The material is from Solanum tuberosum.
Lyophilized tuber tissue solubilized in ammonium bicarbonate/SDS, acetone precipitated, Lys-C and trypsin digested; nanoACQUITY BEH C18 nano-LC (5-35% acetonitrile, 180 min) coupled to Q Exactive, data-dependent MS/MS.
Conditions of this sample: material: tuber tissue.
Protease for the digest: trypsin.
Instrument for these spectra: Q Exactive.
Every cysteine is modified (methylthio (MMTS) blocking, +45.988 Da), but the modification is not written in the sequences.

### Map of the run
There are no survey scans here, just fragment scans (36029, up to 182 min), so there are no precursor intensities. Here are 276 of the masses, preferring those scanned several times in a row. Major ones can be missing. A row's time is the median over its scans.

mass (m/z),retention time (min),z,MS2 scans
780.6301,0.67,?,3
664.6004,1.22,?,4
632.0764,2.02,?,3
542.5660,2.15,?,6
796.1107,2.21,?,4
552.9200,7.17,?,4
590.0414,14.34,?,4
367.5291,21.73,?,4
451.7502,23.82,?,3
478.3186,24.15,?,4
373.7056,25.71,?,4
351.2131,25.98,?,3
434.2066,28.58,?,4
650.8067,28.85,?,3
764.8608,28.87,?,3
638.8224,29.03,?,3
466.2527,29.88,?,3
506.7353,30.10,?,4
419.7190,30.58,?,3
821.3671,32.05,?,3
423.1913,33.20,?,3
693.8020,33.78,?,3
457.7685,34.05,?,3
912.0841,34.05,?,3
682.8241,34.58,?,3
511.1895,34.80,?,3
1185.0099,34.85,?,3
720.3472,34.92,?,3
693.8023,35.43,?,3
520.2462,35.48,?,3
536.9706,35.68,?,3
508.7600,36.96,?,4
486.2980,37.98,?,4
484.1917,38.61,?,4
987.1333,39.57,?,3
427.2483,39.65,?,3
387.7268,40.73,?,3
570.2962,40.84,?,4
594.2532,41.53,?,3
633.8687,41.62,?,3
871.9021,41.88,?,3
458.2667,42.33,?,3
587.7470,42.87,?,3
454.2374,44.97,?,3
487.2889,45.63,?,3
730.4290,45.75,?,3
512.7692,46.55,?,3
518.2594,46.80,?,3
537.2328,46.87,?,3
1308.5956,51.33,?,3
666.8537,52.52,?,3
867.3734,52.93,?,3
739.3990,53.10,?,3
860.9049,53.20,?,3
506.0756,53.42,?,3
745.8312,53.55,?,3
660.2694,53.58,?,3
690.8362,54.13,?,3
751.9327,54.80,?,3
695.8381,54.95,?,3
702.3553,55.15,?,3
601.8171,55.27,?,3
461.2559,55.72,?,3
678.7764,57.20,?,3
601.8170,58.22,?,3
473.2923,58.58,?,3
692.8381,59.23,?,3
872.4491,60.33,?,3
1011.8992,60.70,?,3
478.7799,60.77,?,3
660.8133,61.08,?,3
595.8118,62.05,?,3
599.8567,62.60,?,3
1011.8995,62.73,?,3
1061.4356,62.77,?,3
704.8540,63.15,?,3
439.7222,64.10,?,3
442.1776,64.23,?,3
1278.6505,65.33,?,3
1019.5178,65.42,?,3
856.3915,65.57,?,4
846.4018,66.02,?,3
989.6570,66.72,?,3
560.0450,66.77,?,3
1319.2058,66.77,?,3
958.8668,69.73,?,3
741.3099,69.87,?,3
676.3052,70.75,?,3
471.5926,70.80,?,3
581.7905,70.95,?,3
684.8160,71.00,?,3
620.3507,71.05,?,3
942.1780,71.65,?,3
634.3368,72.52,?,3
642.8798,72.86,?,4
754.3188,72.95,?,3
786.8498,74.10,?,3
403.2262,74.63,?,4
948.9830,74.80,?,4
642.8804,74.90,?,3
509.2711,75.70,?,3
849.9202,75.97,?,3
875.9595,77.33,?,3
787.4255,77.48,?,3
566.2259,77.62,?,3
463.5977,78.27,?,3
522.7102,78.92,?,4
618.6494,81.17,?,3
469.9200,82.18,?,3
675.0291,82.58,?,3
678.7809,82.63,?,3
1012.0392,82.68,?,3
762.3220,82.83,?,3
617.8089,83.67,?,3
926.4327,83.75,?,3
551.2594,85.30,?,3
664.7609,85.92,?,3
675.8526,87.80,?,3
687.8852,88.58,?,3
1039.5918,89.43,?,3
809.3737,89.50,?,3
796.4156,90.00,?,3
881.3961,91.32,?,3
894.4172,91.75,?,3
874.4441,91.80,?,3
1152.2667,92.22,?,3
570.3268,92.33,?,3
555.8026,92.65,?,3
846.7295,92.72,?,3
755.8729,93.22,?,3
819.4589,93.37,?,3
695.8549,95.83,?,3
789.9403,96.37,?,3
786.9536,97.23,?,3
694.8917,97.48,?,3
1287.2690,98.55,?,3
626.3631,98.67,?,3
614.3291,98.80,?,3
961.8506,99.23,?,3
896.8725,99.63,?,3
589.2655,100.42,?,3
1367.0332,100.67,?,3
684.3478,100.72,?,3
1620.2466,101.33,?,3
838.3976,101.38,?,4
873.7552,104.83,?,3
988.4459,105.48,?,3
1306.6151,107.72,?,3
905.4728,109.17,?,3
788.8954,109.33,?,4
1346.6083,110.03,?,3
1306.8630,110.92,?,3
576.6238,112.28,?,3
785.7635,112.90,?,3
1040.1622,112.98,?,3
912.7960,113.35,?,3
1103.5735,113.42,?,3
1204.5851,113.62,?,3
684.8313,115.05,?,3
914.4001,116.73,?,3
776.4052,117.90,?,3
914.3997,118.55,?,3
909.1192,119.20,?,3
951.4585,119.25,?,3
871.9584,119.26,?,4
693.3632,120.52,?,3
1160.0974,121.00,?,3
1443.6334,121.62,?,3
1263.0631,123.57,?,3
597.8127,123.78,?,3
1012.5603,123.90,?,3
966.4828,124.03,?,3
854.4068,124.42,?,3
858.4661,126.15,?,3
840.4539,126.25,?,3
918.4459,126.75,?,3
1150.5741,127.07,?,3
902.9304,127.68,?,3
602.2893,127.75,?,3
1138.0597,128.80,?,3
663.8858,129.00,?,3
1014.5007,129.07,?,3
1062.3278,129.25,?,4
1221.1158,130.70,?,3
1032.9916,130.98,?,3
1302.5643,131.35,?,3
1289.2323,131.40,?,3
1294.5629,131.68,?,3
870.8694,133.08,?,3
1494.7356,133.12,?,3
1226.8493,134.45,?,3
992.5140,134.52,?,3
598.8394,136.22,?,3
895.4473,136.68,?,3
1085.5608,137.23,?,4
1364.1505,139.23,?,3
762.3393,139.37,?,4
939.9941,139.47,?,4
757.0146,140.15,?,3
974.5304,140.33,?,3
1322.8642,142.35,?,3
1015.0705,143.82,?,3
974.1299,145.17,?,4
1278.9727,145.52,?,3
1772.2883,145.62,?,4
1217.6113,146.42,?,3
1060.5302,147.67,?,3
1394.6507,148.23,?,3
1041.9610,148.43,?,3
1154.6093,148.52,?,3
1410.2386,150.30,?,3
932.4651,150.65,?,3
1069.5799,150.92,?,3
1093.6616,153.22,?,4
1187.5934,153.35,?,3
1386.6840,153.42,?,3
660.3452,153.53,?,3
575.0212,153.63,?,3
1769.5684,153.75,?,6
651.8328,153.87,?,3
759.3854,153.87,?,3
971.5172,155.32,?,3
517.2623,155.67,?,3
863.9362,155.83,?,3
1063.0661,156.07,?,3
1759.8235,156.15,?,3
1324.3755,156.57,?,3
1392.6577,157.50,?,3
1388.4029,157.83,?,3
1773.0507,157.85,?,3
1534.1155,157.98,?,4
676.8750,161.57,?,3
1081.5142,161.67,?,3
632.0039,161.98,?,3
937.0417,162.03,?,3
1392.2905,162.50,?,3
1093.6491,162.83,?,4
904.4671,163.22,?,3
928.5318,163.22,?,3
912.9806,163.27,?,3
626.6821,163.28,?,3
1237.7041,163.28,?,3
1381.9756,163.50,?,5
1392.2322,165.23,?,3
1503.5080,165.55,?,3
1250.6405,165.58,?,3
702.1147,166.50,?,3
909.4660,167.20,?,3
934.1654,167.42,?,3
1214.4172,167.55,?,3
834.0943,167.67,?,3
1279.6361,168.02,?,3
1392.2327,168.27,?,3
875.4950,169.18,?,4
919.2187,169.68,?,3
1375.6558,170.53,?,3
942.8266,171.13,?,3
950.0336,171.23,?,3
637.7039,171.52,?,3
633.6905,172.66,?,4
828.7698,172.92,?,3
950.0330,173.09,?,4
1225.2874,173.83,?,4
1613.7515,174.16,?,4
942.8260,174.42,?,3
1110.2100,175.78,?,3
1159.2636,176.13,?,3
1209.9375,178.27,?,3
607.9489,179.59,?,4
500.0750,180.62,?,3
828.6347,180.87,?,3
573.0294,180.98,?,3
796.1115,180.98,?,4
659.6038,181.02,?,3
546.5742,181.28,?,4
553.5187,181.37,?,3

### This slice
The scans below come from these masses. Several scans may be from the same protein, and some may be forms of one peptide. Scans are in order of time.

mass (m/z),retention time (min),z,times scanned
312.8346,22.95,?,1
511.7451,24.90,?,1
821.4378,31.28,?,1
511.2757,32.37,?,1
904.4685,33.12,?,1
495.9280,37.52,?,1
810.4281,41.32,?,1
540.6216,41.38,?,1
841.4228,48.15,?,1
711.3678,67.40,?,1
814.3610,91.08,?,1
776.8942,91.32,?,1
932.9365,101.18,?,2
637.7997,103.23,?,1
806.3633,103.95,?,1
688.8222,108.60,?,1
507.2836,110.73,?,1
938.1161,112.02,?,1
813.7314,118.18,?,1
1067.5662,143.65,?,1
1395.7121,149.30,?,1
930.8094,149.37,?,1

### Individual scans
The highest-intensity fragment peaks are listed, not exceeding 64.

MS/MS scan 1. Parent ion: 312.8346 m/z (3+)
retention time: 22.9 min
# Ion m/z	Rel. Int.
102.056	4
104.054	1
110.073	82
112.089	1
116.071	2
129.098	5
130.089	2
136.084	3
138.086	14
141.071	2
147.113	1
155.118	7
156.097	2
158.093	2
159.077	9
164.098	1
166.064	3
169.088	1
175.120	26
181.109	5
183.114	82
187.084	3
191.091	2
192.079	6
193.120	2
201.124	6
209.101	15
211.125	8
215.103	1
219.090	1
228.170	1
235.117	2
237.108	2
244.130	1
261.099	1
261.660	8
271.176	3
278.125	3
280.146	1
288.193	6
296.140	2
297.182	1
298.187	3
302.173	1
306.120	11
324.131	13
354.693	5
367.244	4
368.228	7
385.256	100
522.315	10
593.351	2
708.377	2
Likeliest peptide: EVDAHPIR (high)
Protein: Tr-type G domain-containing protein (KY290_033912, A0ABQ7U3L4)
Ions assigned: [(175.120, "y(1)"), (385.256, "y(3)"), (522.315, "y(4)"), (261.660, "y(4)²⁺"), (593.351, "y(5)"), (297.182, "y(5)²⁺"), (708.377, "y(6)"), (354.693, "y(6)²⁺"), (158.093, "y(1)-NH3"), (271.176, "y(2)-NH3"), (367.244, "y(3)-H2O"), (368.228, "y(3)-NH3"), (102.056, "a(1)"), (201.124, "a(2)"), (181.109, "int(AH-CO)"), (209.101, "int(AH)"), (215.103, "int(VD)"), (235.117, "int(HP)"), (324.131, "int(DAH)"), (110.073, "immonium H")]

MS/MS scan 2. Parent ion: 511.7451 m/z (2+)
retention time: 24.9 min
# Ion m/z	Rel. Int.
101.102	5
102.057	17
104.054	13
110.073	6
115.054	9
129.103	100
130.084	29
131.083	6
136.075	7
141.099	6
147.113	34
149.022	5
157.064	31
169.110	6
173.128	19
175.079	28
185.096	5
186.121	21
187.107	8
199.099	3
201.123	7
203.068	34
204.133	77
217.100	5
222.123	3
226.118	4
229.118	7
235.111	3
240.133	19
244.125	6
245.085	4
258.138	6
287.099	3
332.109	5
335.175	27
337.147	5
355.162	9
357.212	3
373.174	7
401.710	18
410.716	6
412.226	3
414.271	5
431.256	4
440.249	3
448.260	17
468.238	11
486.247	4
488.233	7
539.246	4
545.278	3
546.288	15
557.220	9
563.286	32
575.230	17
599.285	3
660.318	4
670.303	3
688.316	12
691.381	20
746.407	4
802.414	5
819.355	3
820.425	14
Likeliest peptide: SDEKDLMGK (high)
Protein: Tr-type G domain-containing protein (KY290_033912, A0ABQ7U3L4)
Ions assigned: [(147.113, "y(1)"), (204.133, "y(2)"), (335.175, "y(3)"), (448.260, "y(4)"), (563.286, "y(5)"), (691.381, "y(6)"), (820.425, "y(7)"), (410.716, "y(7)²⁺"), (203.068, "b(2)"), (332.109, "b(3)"), (575.230, "b(5)"), (688.316, "b(6)"), (819.355, "b(7)"), (129.103, "y(1)-H2O"), (130.084, "y(1)-NH3"), (187.107, "y(2)-NH3"), (545.278, "y(5)-H2O"), (802.414, "y(7)-H2O"), (401.710, "y(7)-H2O²⁺"), (557.220, "b(5)-H2O"), (670.303, "b(6)-H2O"), (660.318, "a(6)"), (201.123, "int(DL-CO)"), (229.118, "int(DL)"), (355.162, "int(DEK-H2O)"), (357.212, "int(KDL)"), (373.174, "int(DEK)"), (104.054, "immonium M")]

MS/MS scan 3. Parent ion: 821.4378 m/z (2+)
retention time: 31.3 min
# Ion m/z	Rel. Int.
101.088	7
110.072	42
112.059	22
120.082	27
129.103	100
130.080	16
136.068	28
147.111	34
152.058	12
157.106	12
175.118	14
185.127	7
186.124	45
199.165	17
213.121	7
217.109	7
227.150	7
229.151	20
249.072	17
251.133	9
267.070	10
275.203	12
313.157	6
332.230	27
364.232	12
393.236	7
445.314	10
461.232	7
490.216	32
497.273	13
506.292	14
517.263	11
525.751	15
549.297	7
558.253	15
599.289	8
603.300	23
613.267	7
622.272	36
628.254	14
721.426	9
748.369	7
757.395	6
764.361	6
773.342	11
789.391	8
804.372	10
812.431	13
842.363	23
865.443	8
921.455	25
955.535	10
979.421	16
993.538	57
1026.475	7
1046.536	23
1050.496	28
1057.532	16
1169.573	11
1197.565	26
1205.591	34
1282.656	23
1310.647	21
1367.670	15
Likeliest peptide: RHVIGENDEFIGKK (high)
Protein: Triosephosphate isomerase, chloroplastic (KY290_004351, A0ABQ7WXK1)
Ions assigned: [(147.111, "y(1)"), (332.230, "y(3)"), (445.314, "y(4)"), (721.426, "y(6)"), (393.236, "b(3)"), (921.455, "b(8)"), (461.232, "b(8)²⁺"), (1050.496, "b(9)"), (525.751, "b(9)²⁺"), (1197.565, "b(10)"), (599.289, "b(10)²⁺"), (1310.647, "b(11)"), (1367.670, "b(12)"), (129.103, "y(1)-H2O"), (1169.573, "a(10)"), (1282.656, "a(11)"), (812.431, "p-H2O²⁺"), (110.072, "immonium H"), (120.082, "immonium F")]

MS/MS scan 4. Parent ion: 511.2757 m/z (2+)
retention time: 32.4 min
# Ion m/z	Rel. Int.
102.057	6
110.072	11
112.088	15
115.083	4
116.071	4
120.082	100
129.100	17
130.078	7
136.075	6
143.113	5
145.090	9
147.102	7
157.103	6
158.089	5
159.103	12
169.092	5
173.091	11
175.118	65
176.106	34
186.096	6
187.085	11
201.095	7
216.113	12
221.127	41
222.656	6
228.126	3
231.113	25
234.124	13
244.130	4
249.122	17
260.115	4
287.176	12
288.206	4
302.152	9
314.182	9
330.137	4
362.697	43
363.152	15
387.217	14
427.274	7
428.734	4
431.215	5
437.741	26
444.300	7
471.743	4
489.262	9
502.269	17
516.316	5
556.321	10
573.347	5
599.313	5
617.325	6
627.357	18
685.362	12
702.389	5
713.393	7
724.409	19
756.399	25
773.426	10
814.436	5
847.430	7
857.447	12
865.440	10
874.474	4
Likeliest peptide: FTAEELRR (high)
Protein: Tr-type G domain-containing protein (KY290_033912, A0ABQ7U3L4)
Ions assigned: [(175.118, "y(1)"), (444.300, "y(3)"), (573.347, "y(4)"), (287.176, "y(4)²⁺"), (702.389, "y(5)"), (773.426, "y(6)"), (387.217, "y(6)²⁺"), (874.474, "y(7)"), (437.741, "y(7)²⁺"), (249.122, "b(2)"), (847.430, "b(7)"), (158.089, "y(1)-NH3"), (427.274, "y(3)-NH3"), (556.321, "y(4)-NH3"), (685.362, "y(5)-NH3"), (756.399, "y(6)-NH3"), (857.447, "y(7)-NH3"), (428.734, "y(7)-H2O²⁺"), (231.113, "b(2)-H2O"), (302.152, "b(3)-H2O"), (221.127, "a(2)"), (502.269, "p-H2O²⁺"), (173.091, "int(TA)"), (112.088, "immonium R-NH3"), (120.082, "immonium F")]

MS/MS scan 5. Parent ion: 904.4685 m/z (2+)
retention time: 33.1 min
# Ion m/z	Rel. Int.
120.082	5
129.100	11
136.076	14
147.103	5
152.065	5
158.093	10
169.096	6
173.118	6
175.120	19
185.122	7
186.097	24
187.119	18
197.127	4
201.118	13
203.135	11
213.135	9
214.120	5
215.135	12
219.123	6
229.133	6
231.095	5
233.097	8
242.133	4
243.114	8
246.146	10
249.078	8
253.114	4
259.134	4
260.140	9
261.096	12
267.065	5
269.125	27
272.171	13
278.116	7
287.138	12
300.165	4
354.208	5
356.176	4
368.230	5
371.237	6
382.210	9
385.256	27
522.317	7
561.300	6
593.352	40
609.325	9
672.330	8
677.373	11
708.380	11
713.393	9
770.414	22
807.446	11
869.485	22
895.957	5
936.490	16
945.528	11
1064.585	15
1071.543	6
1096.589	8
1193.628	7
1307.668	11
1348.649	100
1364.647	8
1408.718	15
Compared with scan 1, this peptide measures about 871.44 Da heavier. Recurring here: that scan's y(1), y(3), y(4), y(5) and y(6).
Likeliest peptide: NATLTNEKEVDAHPIR (high)
Protein: Tr-type G domain-containing protein (KY290_033912, A0ABQ7U3L4)
Ions assigned: [(175.120, "y(1)"), (385.256, "y(3)"), (522.317, "y(4)"), (593.352, "y(5)"), (708.380, "y(6)"), (807.446, "y(7)"), (936.490, "y(8)"), (1064.585, "y(9)"), (1193.628, "y(10)"), (1307.668, "y(11)"), (1408.718, "y(12)"), (287.138, "b(3)"), (368.230, "y(3)-NH3"), (269.125, "b(3)-H2O"), (382.210, "b(4)-H2O"), (158.093, "a(2)"), (895.957, "p-NH3²⁺")]

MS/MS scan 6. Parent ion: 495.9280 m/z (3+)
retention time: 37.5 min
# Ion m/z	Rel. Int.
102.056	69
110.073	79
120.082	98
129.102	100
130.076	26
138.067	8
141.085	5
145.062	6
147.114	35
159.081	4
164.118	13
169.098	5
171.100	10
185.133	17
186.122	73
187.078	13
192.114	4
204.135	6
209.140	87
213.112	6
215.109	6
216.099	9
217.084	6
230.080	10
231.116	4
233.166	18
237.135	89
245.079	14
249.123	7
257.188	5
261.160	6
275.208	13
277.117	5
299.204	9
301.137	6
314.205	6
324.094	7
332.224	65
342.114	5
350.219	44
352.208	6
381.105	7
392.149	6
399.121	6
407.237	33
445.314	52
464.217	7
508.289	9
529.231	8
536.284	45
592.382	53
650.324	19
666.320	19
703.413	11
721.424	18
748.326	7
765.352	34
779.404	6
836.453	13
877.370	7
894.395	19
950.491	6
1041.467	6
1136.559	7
Compared with scan 3, this peptide measures about 156.10 Da lighter. The peaks in common include that scan's y(1), y(4) and y(6). Shifted by that mass: that scan's b(3) to 237.135 (b(2) here), b(8) to 765.352 (b(7) here), b(9) to 894.395 (b(8) here), b(10) to 1041.467 (b(9) here).
Likeliest peptide: HVIGENDEFIGKK (high)
Protein: Triosephosphate isomerase, chloroplastic (KY290_004351, A0ABQ7WXK1)
Ions assigned: [(147.114, "y(1)"), (275.208, "y(2)"), (445.314, "y(4)"), (592.382, "y(5)"), (721.424, "y(6)"), (836.453, "y(7)"), (950.491, "y(8)"), (1136.559, "y(10)"), (237.135, "b(2)"), (350.219, "b(3)"), (407.237, "b(4)"), (536.284, "b(5)"), (650.324, "b(6)"), (765.352, "b(7)"), (894.395, "b(8)"), (1041.467, "b(9)"), (129.102, "y(1)-H2O"), (703.413, "y(6)-H2O"), (352.208, "y(6)-H2O²⁺"), (748.326, "b(7)-NH3"), (877.370, "b(8)-NH3"), (209.140, "a(2)"), (508.289, "a(5)"), (186.122, "int(GK)"), (233.166, "int(FI-CO)"), (249.123, "int(EF-CO)"), (261.160, "int(FI)"), (277.117, "int(EF)"), (102.056, "immonium E"), (110.073, "immonium H"), (120.082, "immonium F")]

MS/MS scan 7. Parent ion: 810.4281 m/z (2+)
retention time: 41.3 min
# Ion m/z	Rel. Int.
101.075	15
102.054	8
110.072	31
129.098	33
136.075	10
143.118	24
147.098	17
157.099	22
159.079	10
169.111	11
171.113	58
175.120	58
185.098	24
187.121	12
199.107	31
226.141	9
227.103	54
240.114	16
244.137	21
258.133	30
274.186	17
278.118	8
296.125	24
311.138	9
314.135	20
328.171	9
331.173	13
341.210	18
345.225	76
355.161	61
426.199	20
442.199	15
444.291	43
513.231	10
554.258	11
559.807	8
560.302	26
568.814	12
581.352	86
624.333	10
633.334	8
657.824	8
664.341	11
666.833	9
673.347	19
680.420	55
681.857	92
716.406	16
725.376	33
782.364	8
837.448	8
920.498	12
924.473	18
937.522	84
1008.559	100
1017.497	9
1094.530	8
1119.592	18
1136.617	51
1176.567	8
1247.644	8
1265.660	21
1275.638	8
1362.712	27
Likeliest peptide: VASPEQAQEVHVAVR (high)
Protein: Triosephosphate isomerase, chloroplastic (KY290_004351, A0ABQ7WXK1)
Ions assigned: [(175.120, "y(1)"), (274.186, "y(2)"), (345.225, "y(3)"), (444.291, "y(4)"), (581.352, "y(5)"), (680.420, "y(6)"), (937.522, "y(8)"), (1008.559, "y(9)"), (1136.617, "y(10)"), (568.814, "y(10)²⁺"), (1265.660, "y(11)"), (633.334, "y(11)²⁺"), (1362.712, "y(12)"), (681.857, "y(12)²⁺"), (725.376, "y(13)²⁺"), (171.113, "b(2)"), (1176.567, "b(11)"), (1275.638, "b(12)"), (920.498, "y(8)-NH3"), (1119.592, "y(10)-NH3"), (559.807, "y(10)-H2O²⁺"), (560.302, "y(10)-NH3²⁺"), (1247.644, "y(11)-H2O"), (624.333, "y(11)-H2O²⁺"), (673.347, "y(12)-NH3²⁺"), (143.118, "a(2)"), (199.107, "int(PE-CO)"), (227.103, "int(PE)"), (296.125, "int(SPE-H2O)"), (314.135, "int(SPE)"), (355.161, "int(PEQ)"), (426.199, "int(PEQA)"), (554.258, "int(PEQAQ)"), (102.054, "immonium E"), (110.072, "immonium H")]

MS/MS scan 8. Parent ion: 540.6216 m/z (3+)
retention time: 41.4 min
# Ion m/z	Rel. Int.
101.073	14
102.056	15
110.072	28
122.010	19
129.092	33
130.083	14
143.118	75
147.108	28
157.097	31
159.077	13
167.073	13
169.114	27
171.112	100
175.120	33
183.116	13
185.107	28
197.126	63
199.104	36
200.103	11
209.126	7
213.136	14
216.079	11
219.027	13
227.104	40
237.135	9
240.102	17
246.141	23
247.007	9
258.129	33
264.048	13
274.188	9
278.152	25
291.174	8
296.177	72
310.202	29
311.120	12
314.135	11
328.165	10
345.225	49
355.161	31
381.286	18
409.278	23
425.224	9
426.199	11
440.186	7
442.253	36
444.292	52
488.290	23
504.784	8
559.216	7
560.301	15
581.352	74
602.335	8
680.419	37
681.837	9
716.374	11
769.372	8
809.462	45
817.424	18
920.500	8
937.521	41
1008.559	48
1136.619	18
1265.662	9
Same neutral mass as scan 7, in a different charge state and at about the same time. Recurring here: scan 7's y(3), y(4), y(5), y(6), y(8), y(9), y(10) and y(11).
Likeliest peptide: VASPEQAQEVHVAVR (high)
Protein: Triosephosphate isomerase, chloroplastic (KY290_004351, A0ABQ7WXK1)
Ions assigned: [(175.120, "y(1)"), (274.188, "y(2)"), (345.225, "y(3)"), (444.292, "y(4)"), (581.352, "y(5)"), (680.419, "y(6)"), (809.462, "y(7)"), (937.521, "y(8)"), (1008.559, "y(9)"), (504.784, "y(9)²⁺"), (1136.619, "y(10)"), (1265.662, "y(11)"), (171.112, "b(2)"), (920.500, "y(8)-NH3"), (560.301, "y(10)-NH3²⁺"), (716.374, "y(13)-H2O²⁺"), (143.118, "a(2)"), (159.077, "int(AS)"), (200.103, "int(QA)"), (227.104, "int(PE)"), (237.135, "int(VH)"), (314.135, "int(SPE)"), (355.161, "int(PEQ)"), (426.199, "int(PEQA)"), (102.056, "immonium E"), (110.072, "immonium H")]

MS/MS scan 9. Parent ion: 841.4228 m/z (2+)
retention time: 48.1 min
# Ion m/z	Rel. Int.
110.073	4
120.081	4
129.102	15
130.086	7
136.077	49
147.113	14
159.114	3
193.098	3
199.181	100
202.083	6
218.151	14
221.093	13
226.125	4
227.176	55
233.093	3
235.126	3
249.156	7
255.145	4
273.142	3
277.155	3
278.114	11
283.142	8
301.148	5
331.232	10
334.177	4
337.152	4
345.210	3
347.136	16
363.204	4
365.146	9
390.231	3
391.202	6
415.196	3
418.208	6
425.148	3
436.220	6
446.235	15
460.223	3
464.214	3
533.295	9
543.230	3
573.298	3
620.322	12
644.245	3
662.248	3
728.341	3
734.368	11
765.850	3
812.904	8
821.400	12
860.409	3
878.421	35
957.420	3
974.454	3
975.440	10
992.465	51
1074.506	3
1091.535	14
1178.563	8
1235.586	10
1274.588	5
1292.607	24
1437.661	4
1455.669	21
Likeliest peptide: IIYGGSVNGSNSSDLAK (high)
Protein: Triosephosphate isomerase, chloroplastic (KY290_004351, A0ABQ7WXK1)
Ions assigned: [(147.113, "y(1)"), (218.151, "y(2)"), (331.232, "y(3)"), (533.295, "y(5)"), (620.322, "y(6)"), (734.368, "y(7)"), (821.400, "y(8)"), (878.421, "y(9)"), (992.465, "y(10)"), (1091.535, "y(11)"), (1178.563, "y(12)"), (1235.586, "y(13)"), (1292.607, "y(14)"), (1455.669, "y(15)"), (728.341, "y(15)²⁺"), (227.176, "b(2)"), (129.102, "y(1)-H2O"), (130.086, "y(1)-NH3"), (860.409, "y(9)-H2O"), (974.454, "y(10)-H2O"), (975.440, "y(10)-NH3"), (1074.506, "y(11)-NH3"), (1274.588, "y(14)-H2O"), (1437.661, "y(15)-H2O"), (573.298, "b(6)-H2O"), (199.181, "a(2)"), (193.098, "int(YG-CO)"), (202.083, "int(SN)"), (221.093, "int(YG)"), (277.155, "int(IY)"), (278.114, "int(YGG)"), (334.177, "int(IYG)"), (365.146, "int(YGGS)"), (136.077, "immonium Y")]

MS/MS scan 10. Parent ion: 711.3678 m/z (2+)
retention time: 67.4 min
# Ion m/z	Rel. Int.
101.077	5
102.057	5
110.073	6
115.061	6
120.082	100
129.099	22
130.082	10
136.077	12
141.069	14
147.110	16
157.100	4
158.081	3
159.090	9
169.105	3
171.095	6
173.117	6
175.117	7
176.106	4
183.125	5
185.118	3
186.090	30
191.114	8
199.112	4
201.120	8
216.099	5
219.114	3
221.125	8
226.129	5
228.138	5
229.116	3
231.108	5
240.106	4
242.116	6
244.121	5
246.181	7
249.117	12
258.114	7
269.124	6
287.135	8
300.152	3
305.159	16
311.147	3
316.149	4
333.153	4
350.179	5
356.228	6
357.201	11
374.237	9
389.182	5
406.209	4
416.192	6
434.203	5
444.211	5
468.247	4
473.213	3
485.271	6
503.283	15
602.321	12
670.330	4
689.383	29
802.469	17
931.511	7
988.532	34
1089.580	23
Likeliest peptide: GGAFTGEISVEQVK (high)
Protein: Triosephosphate isomerase, chloroplastic (KY290_004351, A0ABQ7WXK1)
Ions assigned: [(147.110, "y(1)"), (246.181, "y(2)"), (374.237, "y(3)"), (503.283, "y(4)"), (689.383, "y(6)"), (802.469, "y(7)"), (931.511, "y(8)"), (988.532, "y(9)"), (1089.580, "y(10)"), (186.090, "b(3)"), (333.153, "b(4)"), (434.203, "b(5)"), (356.228, "y(3)-H2O"), (485.271, "y(4)-H2O"), (416.192, "b(5)-H2O"), (473.213, "b(6)-H2O"), (305.159, "a(4)"), (406.209, "a(5)"), (219.114, "int(AF)"), (316.149, "int(SVE)"), (444.211, "int(SVEQ)"), (102.057, "immonium E"), (120.082, "immonium F")]

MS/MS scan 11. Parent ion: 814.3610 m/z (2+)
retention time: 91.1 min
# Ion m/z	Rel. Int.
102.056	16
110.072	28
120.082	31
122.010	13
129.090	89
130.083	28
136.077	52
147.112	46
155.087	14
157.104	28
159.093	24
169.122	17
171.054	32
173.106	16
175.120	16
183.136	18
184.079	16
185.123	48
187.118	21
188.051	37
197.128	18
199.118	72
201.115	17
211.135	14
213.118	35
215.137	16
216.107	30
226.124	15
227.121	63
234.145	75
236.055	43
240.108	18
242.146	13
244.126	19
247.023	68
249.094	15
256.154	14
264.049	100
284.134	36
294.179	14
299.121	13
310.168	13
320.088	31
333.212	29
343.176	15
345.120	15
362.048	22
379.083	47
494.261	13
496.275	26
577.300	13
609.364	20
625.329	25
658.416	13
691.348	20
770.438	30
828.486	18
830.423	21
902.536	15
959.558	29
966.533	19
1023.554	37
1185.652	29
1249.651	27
Likeliest peptide: NCDPEGPLM[Oxidation]LYVSK (high)
Protein: Tr-type G domain-containing protein (KY290_033912, A0ABQ7U3L4)
Ions assigned: [(147.112, "y(1)"), (234.145, "y(2)"), (333.212, "y(3)"), (496.275, "y(4)"), (609.364, "y(5)"), (966.533, "y(8)"), (1023.554, "y(9)"), (1249.651, "y(11)"), (625.329, "y(11)²⁺"), (264.049, "b(2)"), (902.536, "y(8)-CH4SO"), (959.558, "y(9)-CH4SO"), (1185.652, "y(11)-CH4SO"), (247.023, "b(2)-NH3"), (362.048, "b(3)-NH3"), (236.055, "a(2)"), (494.261, "int(PEGPL)"), (102.056, "immonium E"), (136.077, "immonium Y")]

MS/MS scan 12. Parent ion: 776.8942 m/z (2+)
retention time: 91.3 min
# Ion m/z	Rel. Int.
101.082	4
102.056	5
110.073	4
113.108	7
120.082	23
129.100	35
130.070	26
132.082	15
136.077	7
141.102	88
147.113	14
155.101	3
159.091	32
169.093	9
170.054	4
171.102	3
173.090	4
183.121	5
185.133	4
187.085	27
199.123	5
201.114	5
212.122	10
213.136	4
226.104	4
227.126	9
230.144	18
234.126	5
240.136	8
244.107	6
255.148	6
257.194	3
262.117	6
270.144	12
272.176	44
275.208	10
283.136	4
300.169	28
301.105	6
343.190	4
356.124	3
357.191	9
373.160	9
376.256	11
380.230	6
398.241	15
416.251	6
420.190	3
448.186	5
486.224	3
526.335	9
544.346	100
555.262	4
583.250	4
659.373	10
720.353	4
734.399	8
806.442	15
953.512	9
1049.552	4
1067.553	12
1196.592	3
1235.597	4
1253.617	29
Likeliest peptide: LWGENFFDPATKK (high)
Protein: Tr-type G domain-containing protein (KY290_033912, A0ABQ7U3L4)
Ions assigned: [(147.113, "y(1)"), (275.208, "y(2)"), (376.256, "y(3)"), (544.346, "y(5)"), (659.373, "y(6)"), (806.442, "y(7)"), (953.512, "y(8)"), (1067.553, "y(9)"), (1196.592, "y(10)"), (1253.617, "y(11)"), (720.353, "y(12)²⁺"), (300.169, "b(2)"), (357.191, "b(3)"), (526.335, "y(5)-H2O"), (1049.552, "y(9)-H2O"), (1235.597, "y(11)-H2O"), (583.250, "b(5)-NH3"), (272.176, "a(2)"), (234.126, "int(NF-CO)"), (244.107, "int(WG)"), (262.117, "int(NF)"), (270.144, "int(PAT)"), (398.241, "int(PATK)"), (448.186, "int(GENF)"), (102.056, "immonium E"), (120.082, "immonium F"), (159.091, "immonium W")]

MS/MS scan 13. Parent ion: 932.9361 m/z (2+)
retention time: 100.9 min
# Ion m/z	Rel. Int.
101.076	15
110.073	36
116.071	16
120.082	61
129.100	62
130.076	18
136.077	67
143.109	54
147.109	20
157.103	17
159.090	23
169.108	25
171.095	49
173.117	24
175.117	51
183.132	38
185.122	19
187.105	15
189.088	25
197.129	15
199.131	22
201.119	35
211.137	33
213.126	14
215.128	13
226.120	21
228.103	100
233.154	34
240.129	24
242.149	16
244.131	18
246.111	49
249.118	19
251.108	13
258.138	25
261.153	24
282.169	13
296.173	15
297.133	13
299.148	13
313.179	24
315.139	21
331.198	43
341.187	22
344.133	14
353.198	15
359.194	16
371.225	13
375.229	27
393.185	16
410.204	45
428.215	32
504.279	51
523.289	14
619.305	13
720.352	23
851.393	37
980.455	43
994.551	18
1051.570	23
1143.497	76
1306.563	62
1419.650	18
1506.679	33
Likeliest peptide: STGISLYYEMTDESLR (high)
Protein: Tr-type G domain-containing protein (KY290_033912, A0ABQ7U3L4)
Ions assigned: [(175.117, "y(1)"), (375.229, "y(3)"), (504.279, "y(4)"), (619.305, "y(5)"), (720.352, "y(6)"), (851.393, "y(7)"), (1143.497, "y(9)"), (1306.563, "y(10)"), (1419.650, "y(11)"), (1506.679, "y(12)"), (189.088, "b(2)"), (246.111, "b(3)"), (359.194, "b(4)"), (341.187, "b(4)-H2O"), (428.215, "b(5)-H2O"), (331.198, "a(4)"), (136.077, "immonium Y")]

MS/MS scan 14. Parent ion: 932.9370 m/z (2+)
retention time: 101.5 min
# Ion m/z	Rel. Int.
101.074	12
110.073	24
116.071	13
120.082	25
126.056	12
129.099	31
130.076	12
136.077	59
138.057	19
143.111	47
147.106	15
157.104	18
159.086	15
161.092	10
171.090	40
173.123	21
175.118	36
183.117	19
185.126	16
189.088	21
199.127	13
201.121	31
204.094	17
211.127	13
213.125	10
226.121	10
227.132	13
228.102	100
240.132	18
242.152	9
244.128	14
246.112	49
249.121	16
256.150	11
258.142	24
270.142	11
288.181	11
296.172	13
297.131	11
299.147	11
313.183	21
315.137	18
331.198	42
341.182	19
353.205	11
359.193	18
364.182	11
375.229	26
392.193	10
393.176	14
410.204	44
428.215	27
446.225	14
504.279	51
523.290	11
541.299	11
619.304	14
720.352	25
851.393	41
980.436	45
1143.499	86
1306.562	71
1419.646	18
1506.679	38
The same precursor as scan 13. Shared peaks include scan 13's y(4), y(5), y(6), y(7), y(9), y(10), y(11) and y(12).
Likeliest peptide: STGISLYYEMTDESLR (high)
Protein: Tr-type G domain-containing protein (KY290_033912, A0ABQ7U3L4)
Ions assigned: [(175.118, "y(1)"), (504.279, "y(4)"), (619.304, "y(5)"), (720.352, "y(6)"), (851.393, "y(7)"), (980.436, "y(8)"), (1143.499, "y(9)"), (1306.562, "y(10)"), (1419.646, "y(11)"), (1506.679, "y(12)"), (189.088, "b(2)"), (246.112, "b(3)"), (359.193, "b(4)"), (446.225, "b(5)"), (341.182, "b(4)-H2O"), (428.215, "b(5)-H2O"), (541.299, "b(6)-H2O"), (161.092, "a(2)"), (331.198, "a(4)"), (201.121, "int(IS)"), (136.077, "immonium Y")]

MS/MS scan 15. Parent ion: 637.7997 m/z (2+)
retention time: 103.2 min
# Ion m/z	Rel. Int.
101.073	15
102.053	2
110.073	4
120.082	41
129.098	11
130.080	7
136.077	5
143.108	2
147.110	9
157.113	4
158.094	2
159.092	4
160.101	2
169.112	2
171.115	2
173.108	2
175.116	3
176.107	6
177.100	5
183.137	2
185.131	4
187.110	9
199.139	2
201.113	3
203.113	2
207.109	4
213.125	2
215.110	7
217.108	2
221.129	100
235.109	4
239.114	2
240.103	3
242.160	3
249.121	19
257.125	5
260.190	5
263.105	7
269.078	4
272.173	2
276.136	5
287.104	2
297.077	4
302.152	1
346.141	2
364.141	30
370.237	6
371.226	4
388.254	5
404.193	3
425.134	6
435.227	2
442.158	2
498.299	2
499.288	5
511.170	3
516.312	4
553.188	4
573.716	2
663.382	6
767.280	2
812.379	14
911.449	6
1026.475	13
Likeliest peptide: TFDVCFQQLK (high)
Protein: Triosephosphate isomerase, chloroplastic (KY290_004351, A0ABQ7WXK1)
Ions assigned: [(147.110, "y(1)"), (388.254, "y(3)"), (516.312, "y(4)"), (663.382, "y(5)"), (812.379, "y(6)"), (911.449, "y(7)"), (1026.475, "y(8)"), (249.121, "b(2)"), (371.226, "y(3)-NH3"), (498.299, "y(4)-H2O"), (499.288, "y(4)-NH3"), (346.141, "b(3)-H2O"), (221.129, "a(2)"), (257.125, "int(QQ)"), (276.136, "int(FQ)"), (404.193, "int(FQQ)"), (511.170, "int(FDVC)"), (553.188, "int(CFQQ)"), (120.082, "immonium F")]

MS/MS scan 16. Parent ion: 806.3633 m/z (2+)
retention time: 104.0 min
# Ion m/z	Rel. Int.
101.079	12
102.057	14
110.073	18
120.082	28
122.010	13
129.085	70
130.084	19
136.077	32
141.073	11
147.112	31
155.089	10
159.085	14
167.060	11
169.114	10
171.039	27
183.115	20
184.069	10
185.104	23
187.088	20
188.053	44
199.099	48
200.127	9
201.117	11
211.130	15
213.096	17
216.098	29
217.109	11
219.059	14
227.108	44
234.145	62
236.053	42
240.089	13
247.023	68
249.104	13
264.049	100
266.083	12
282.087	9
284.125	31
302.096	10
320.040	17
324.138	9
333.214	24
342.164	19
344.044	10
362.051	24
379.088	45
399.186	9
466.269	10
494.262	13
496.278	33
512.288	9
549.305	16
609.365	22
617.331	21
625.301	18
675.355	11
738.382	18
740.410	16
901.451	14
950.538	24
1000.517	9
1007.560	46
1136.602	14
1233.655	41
Compared with scan 11, this peptide measures about 16.00 Da lighter. Recurring here: that scan's b(2), y(1), y(2), y(3), y(4) and y(5). Moved by the same mass, divided by the ion's charge: scan 11's y(8) to 950.538, y(9) to 1007.560, y(11) to 1233.655, y(11)²⁺ to 617.331.
Likeliest peptide: NCDPEGPLMLYVSK (high)
Protein: Tr-type G domain-containing protein (KY290_033912, A0ABQ7U3L4)
Ions assigned: [(147.112, "y(1)"), (234.145, "y(2)"), (333.214, "y(3)"), (496.278, "y(4)"), (609.365, "y(5)"), (950.538, "y(8)"), (1007.560, "y(9)"), (1136.602, "y(10)"), (1233.655, "y(11)"), (617.331, "y(11)²⁺"), (264.049, "b(2)"), (130.084, "y(1)-NH3"), (247.023, "b(2)-NH3"), (362.051, "b(3)-NH3"), (236.053, "a(2)"), (284.125, "int(PEG)"), (494.262, "int(PEGPL)"), (625.301, "int(PEGPLM)"), (136.077, "immonium Y")]

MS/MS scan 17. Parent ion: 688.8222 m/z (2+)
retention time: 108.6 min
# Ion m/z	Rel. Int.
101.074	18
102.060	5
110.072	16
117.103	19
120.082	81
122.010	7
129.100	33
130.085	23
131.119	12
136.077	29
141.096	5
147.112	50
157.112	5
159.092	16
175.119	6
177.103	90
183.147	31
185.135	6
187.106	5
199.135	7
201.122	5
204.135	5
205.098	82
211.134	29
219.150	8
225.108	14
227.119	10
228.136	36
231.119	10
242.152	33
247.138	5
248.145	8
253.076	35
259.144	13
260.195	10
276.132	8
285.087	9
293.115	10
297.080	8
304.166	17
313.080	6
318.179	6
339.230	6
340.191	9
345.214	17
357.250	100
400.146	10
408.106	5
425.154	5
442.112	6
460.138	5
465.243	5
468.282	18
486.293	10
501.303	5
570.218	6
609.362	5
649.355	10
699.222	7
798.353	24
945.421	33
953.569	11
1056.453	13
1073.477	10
Likeliest peptide: GFVQFCYEPIK (high)
Protein: Tr-type G domain-containing protein (KY290_033912, A0ABQ7U3L4)
Ions assigned: [(147.112, "y(1)"), (260.195, "y(2)"), (357.250, "y(3)"), (486.293, "y(4)"), (649.355, "y(5)"), (798.353, "y(6)"), (945.421, "y(7)"), (1073.477, "y(8)"), (205.098, "b(2)"), (304.166, "b(3)"), (130.085, "y(1)-NH3"), (468.282, "y(4)-H2O"), (1056.453, "y(8)-NH3"), (177.103, "a(2)"), (228.136, "int(VQ)"), (276.132, "int(QF)"), (293.115, "int(YE)"), (442.112, "int(CYE)"), (460.138, "int(FCY)"), (120.082, "immonium F"), (136.077, "immonium Y")]

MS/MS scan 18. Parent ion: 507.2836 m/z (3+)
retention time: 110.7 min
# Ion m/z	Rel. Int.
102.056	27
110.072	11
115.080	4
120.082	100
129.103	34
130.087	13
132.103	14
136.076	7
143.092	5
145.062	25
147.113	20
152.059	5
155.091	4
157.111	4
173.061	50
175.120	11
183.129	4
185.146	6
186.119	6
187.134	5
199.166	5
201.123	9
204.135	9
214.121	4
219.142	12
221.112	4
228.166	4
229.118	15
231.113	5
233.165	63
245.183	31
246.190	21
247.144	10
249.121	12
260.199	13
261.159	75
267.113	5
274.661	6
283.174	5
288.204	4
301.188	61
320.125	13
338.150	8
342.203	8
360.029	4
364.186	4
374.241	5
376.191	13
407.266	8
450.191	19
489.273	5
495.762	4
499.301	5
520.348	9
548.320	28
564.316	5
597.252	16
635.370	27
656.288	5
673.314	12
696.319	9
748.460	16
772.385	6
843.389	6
Likeliest peptide: VKEDSNVLDLFLK (high)
Protein: glutamine--tRNA ligase (KY290_026906, A0ABQ7UZU8)
Ions assigned: [(147.113, "y(1)"), (260.199, "y(2)"), (407.266, "y(3)"), (204.135, "y(3)²⁺"), (520.348, "y(4)"), (635.370, "y(5)"), (748.460, "y(6)"), (673.314, "b(6)"), (772.385, "b(7)"), (129.103, "y(1)-H2O"), (130.087, "y(1)-NH3"), (656.288, "b(6)-NH3"), (342.203, "int(LDL)"), (374.241, "int(LFL)"), (489.273, "int(LDLF)"), (102.056, "immonium E"), (120.082, "immonium F")]

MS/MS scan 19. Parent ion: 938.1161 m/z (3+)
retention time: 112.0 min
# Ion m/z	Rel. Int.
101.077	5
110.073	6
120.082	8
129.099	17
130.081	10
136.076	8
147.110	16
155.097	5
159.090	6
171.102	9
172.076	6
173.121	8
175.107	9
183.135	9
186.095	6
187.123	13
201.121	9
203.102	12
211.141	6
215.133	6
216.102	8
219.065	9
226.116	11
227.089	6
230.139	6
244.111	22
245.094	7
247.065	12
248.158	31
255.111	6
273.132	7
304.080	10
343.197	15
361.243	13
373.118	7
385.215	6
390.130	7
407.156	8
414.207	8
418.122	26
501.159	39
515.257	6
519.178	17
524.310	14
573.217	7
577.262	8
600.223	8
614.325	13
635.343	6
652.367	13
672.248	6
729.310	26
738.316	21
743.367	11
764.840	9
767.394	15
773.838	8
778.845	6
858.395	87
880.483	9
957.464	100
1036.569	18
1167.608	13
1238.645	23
Likeliest peptide: RQETVEDVPCGNTVAMVGLDQYITK (high)
Protein: Tr-type G domain-containing protein (KY290_033912, A0ABQ7U3L4)
Ions assigned: [(147.110, "y(1)"), (248.158, "y(2)"), (361.243, "y(3)"), (524.310, "y(4)"), (652.367, "y(5)"), (767.394, "y(6)"), (880.483, "y(7)"), (1036.569, "y(9)"), (1167.608, "y(10)"), (1238.645, "y(11)"), (414.207, "b(3)"), (515.257, "b(4)"), (614.325, "b(5)"), (743.367, "b(6)"), (858.395, "b(7)"), (957.464, "b(8)"), (738.316, "b(13)²⁺"), (635.343, "y(5)-NH3"), (729.310, "b(13)-H2O²⁺"), (778.845, "b(14)-H2O²⁺"), (304.080, "int(PCG)"), (407.156, "int(DQY)"), (418.122, "int(PCGN)"), (136.076, "immonium Y")]

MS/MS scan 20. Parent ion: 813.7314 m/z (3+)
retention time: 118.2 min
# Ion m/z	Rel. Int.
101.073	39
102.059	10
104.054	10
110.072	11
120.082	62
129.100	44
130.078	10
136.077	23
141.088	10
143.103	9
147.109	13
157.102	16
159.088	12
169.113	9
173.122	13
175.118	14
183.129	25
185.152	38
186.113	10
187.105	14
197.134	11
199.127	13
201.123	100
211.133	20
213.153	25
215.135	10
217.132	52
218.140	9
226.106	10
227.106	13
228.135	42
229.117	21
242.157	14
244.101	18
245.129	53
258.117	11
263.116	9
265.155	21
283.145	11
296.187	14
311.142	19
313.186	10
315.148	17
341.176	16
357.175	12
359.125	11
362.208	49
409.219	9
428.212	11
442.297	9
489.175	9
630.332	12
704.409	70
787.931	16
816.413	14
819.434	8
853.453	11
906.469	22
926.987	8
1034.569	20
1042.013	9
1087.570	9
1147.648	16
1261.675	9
Likeliest peptide: DLQDDFMGGAEIIKSDPVVSFR (high)
Protein: Tr-type G domain-containing protein (KY290_033912, A0ABQ7U3L4)
Ions assigned: [(175.118, "y(1)"), (409.219, "y(3)"), (704.409, "y(6)"), (819.434, "y(7)"), (906.469, "y(8)"), (1034.569, "y(9)"), (1147.648, "y(10)"), (787.931, "y(15)²⁺"), (853.453, "y(16)²⁺"), (926.987, "y(17)²⁺"), (1042.013, "y(19)²⁺"), (229.117, "b(2)"), (357.175, "b(3)"), (201.123, "a(2)"), (428.212, "int(KSDP)"), (104.054, "immonium M"), (120.082, "immonium F")]

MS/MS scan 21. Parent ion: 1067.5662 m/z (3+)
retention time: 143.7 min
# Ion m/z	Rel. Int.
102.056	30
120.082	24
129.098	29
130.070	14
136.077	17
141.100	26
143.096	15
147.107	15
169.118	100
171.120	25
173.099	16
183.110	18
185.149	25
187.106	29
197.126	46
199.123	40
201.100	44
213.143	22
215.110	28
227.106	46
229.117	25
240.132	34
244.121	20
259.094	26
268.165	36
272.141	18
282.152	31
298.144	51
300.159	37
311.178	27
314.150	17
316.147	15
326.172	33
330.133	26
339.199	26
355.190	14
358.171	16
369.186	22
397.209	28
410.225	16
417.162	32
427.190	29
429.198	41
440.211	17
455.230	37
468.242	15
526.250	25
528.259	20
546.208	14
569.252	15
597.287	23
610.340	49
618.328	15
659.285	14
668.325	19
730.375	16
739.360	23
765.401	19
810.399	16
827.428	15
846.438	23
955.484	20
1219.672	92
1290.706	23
Likeliest peptide: LVSDLNNAQLESDVDVVVAPPFLYIDQVK (low)
Protein: Triosephosphate isomerase, chloroplastic (KY290_004351, A0ABQ7WXK1), if the peptide is right
Ions assigned: [(1219.672, "y(10)"), (610.340, "y(10)²⁺"), (1290.706, "y(11)"), (827.428, "b(8)"), (955.484, "b(9)"), (397.209, "b(4)-H2O"), (739.360, "b(7)-NH3"), (810.399, "b(8)-NH3"), (102.056, "immonium E"), (120.082, "immonium F"), (136.077, "immonium Y")]

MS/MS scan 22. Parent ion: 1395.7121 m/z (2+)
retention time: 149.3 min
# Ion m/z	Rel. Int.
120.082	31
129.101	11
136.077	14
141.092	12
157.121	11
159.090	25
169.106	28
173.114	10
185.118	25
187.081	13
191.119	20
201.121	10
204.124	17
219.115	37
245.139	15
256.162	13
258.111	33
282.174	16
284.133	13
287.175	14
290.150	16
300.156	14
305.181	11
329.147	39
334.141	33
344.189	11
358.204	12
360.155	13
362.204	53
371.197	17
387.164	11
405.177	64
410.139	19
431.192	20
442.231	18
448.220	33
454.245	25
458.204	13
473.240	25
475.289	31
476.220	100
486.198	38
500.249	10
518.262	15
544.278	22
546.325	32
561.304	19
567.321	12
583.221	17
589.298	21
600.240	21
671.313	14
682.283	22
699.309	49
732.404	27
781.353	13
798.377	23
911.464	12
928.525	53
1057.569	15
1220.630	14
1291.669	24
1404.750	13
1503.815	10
Likeliest peptide: AFADAIPSWDNVVIAYEPVWAIGTGK (high)
Protein: Triosephosphate isomerase, chloroplastic (KY290_004351, A0ABQ7WXK1)
Ions assigned: [(305.181, "y(3)"), (362.204, "y(4)"), (475.289, "y(5)"), (546.325, "y(6)"), (732.404, "y(7)"), (928.525, "y(9)"), (1057.569, "y(10)"), (1220.630, "y(11)"), (1291.669, "y(12)"), (1404.750, "y(13)"), (1503.815, "y(14)"), (219.115, "b(2)"), (290.150, "b(3)"), (405.177, "b(4)"), (589.298, "b(6)"), (129.101, "y(1)-H2O"), (287.175, "y(3)-H2O"), (387.164, "b(4)-H2O"), (458.204, "b(5)-H2O"), (191.119, "a(2)"), (561.304, "a(6)"), (258.111, "int(ADA)"), (300.156, "int(DAI)"), (329.147, "int(DNV)"), (334.141, "int(FAD)"), (454.245, "int(PVWA)"), (486.198, "int(PSWD)"), (600.240, "int(PSWDN)"), (699.309, "int(PSWDNV)"), (120.082, "immonium F"), (136.077, "immonium Y"), (159.090, "immonium W")]

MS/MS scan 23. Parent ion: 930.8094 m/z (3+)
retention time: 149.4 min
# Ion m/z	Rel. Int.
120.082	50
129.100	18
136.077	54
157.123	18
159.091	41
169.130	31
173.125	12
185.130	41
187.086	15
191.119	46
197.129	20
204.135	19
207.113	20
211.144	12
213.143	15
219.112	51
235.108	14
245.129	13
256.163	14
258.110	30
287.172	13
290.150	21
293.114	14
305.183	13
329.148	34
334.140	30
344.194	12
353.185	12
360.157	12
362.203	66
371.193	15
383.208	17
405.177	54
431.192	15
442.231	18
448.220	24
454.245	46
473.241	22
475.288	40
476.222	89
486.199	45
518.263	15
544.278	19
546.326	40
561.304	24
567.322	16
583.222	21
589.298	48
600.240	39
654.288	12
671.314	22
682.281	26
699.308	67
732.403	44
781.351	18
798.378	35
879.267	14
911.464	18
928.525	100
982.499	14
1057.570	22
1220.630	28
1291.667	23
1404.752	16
Same neutral mass as scan 22, at another charge and at about the same time. Recurring here: that scan's y(5), y(6), y(7), y(9), y(10), y(11), y(12) and y(13).
Likeliest peptide: AFADAIPSWDNVVIAYEPVWAIGTGK (high)
Protein: Triosephosphate isomerase, chloroplastic (KY290_004351, A0ABQ7WXK1)
Ions assigned: [(204.135, "y(2)"), (305.183, "y(3)"), (362.203, "y(4)"), (475.288, "y(5)"), (546.326, "y(6)"), (732.403, "y(7)"), (928.525, "y(9)"), (1057.570, "y(10)"), (1220.630, "y(11)"), (1291.667, "y(12)"), (1404.752, "y(13)"), (219.112, "b(2)"), (290.150, "b(3)"), (405.177, "b(4)"), (589.298, "b(6)"), (287.172, "y(3)-H2O"), (344.194, "y(4)-H2O"), (191.119, "a(2)"), (561.304, "a(6)"), (185.130, "int(AI)"), (197.129, "int(PV)"), (207.113, "int(AY-CO)"), (211.144, "int(IP)"), (235.108, "int(AY)"), (258.110, "int(ADA)"), (293.114, "int(YE)"), (329.148, "int(DNV)"), (334.140, "int(FAD)"), (371.193, "int(ADAI)"), (383.208, "int(PVW)"), (454.245, "int(PVWA)"), (486.199, "int(PSWD)"), (600.240, "int(PSWDN)"), (699.308, "int(PSWDNV)"), (120.082, "immonium F"), (136.077, "immonium Y"), (159.091, "immonium W")]

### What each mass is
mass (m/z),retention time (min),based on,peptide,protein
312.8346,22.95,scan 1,EVDAHPIR,Tr-type G domain-containing protein (A0ABQ7U3L4)
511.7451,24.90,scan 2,SDEKDLMGK,Tr-type G domain-containing protein (A0ABQ7U3L4)
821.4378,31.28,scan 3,RHVIGENDEFIGKK,"Triosephosphate isomerase, chloroplastic (A0ABQ7WXK1)"
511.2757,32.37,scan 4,FTAEELRR,Tr-type G domain-containing protein (A0ABQ7U3L4)
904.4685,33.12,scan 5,NATLTNEKEVDAHPIR,Tr-type G domain-containing protein (A0ABQ7U3L4)
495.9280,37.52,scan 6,HVIGENDEFIGKK,"Triosephosphate isomerase, chloroplastic (A0ABQ7WXK1)"
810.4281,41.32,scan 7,VASPEQAQEVHVAVR,"Triosephosphate isomerase, chloroplastic (A0ABQ7WXK1)"
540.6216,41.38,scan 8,VASPEQAQEVHVAVR,"Triosephosphate isomerase, chloroplastic (A0ABQ7WXK1)"
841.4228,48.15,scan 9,IIYGGSVNGSNSSDLAK,"Triosephosphate isomerase, chloroplastic (A0ABQ7WXK1)"
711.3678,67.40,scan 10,GGAFTGEISVEQVK,"Triosephosphate isomerase, chloroplastic (A0ABQ7WXK1)"
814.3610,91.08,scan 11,NCDPEGPLM[Oxidation]LYVSK,Tr-type G domain-containing protein (A0ABQ7U3L4)
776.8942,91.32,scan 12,LWGENFFDPATKK,Tr-type G domain-containing protein (A0ABQ7U3L4)
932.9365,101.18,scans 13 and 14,STGISLYYEMTDESLR,Tr-type G domain-containing protein (A0ABQ7U3L4)
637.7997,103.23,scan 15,TFDVCFQQLK,"Triosephosphate isomerase, chloroplastic (A0ABQ7WXK1)"
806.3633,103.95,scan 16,NCDPEGPLMLYVSK,Tr-type G domain-containing protein (A0ABQ7U3L4)
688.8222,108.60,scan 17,GFVQFCYEPIK,Tr-type G domain-containing protein (A0ABQ7U3L4)
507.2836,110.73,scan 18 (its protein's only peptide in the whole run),VKEDSNVLDLFLK,glutamine--tRNA ligase (A0ABQ7UZU8) (rests on one peptide)
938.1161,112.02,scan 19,RQETVEDVPCGNTVAMVGLDQYITK,Tr-type G domain-containing protein (A0ABQ7U3L4)
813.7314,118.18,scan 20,DLQDDFMGGAEIIKSDPVVSFR,Tr-type G domain-containing protein (A0ABQ7U3L4)
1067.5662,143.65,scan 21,LVSDLNNAQLESDVDVVVAPPFLYIDQVK (uncertain),"Triosephosphate isomerase, chloroplastic (A0ABQ7WXK1), if the peptide is right"
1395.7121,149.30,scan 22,AFADAIPSWDNVVIAYEPVWAIGTGK,"Triosephosphate isomerase, chloroplastic (A0ABQ7WXK1)"
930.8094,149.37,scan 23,AFADAIPSWDNVVIAYEPVWAIGTGK,"Triosephosphate isomerase, chloroplastic (A0ABQ7WXK1)"

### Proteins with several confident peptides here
- Scans 1, 2, 4, 5, 11, 12, 13, 14, 16, 17, 19 and 20: 10 peptides of Tr-type G domain-containing protein (KY290_033912, A0ABQ7U3L4). These scans cover residues 4-11, 72-87, 244-256, 270-280, 307-315, 369-382, 439-479 and 544-565 of its 843 residues.
- Scans 3, 6, 7, 8, 9, 10, 15, 22 and 23: 7 peptides of Triosephosphate isomerase, chloroplastic (KY290_004351, A0ABQ7WXK1). These scans cover residues 142-155, 170-183, 210-260 and 277-293 of its 326 residues. Scan 21 may belong here too.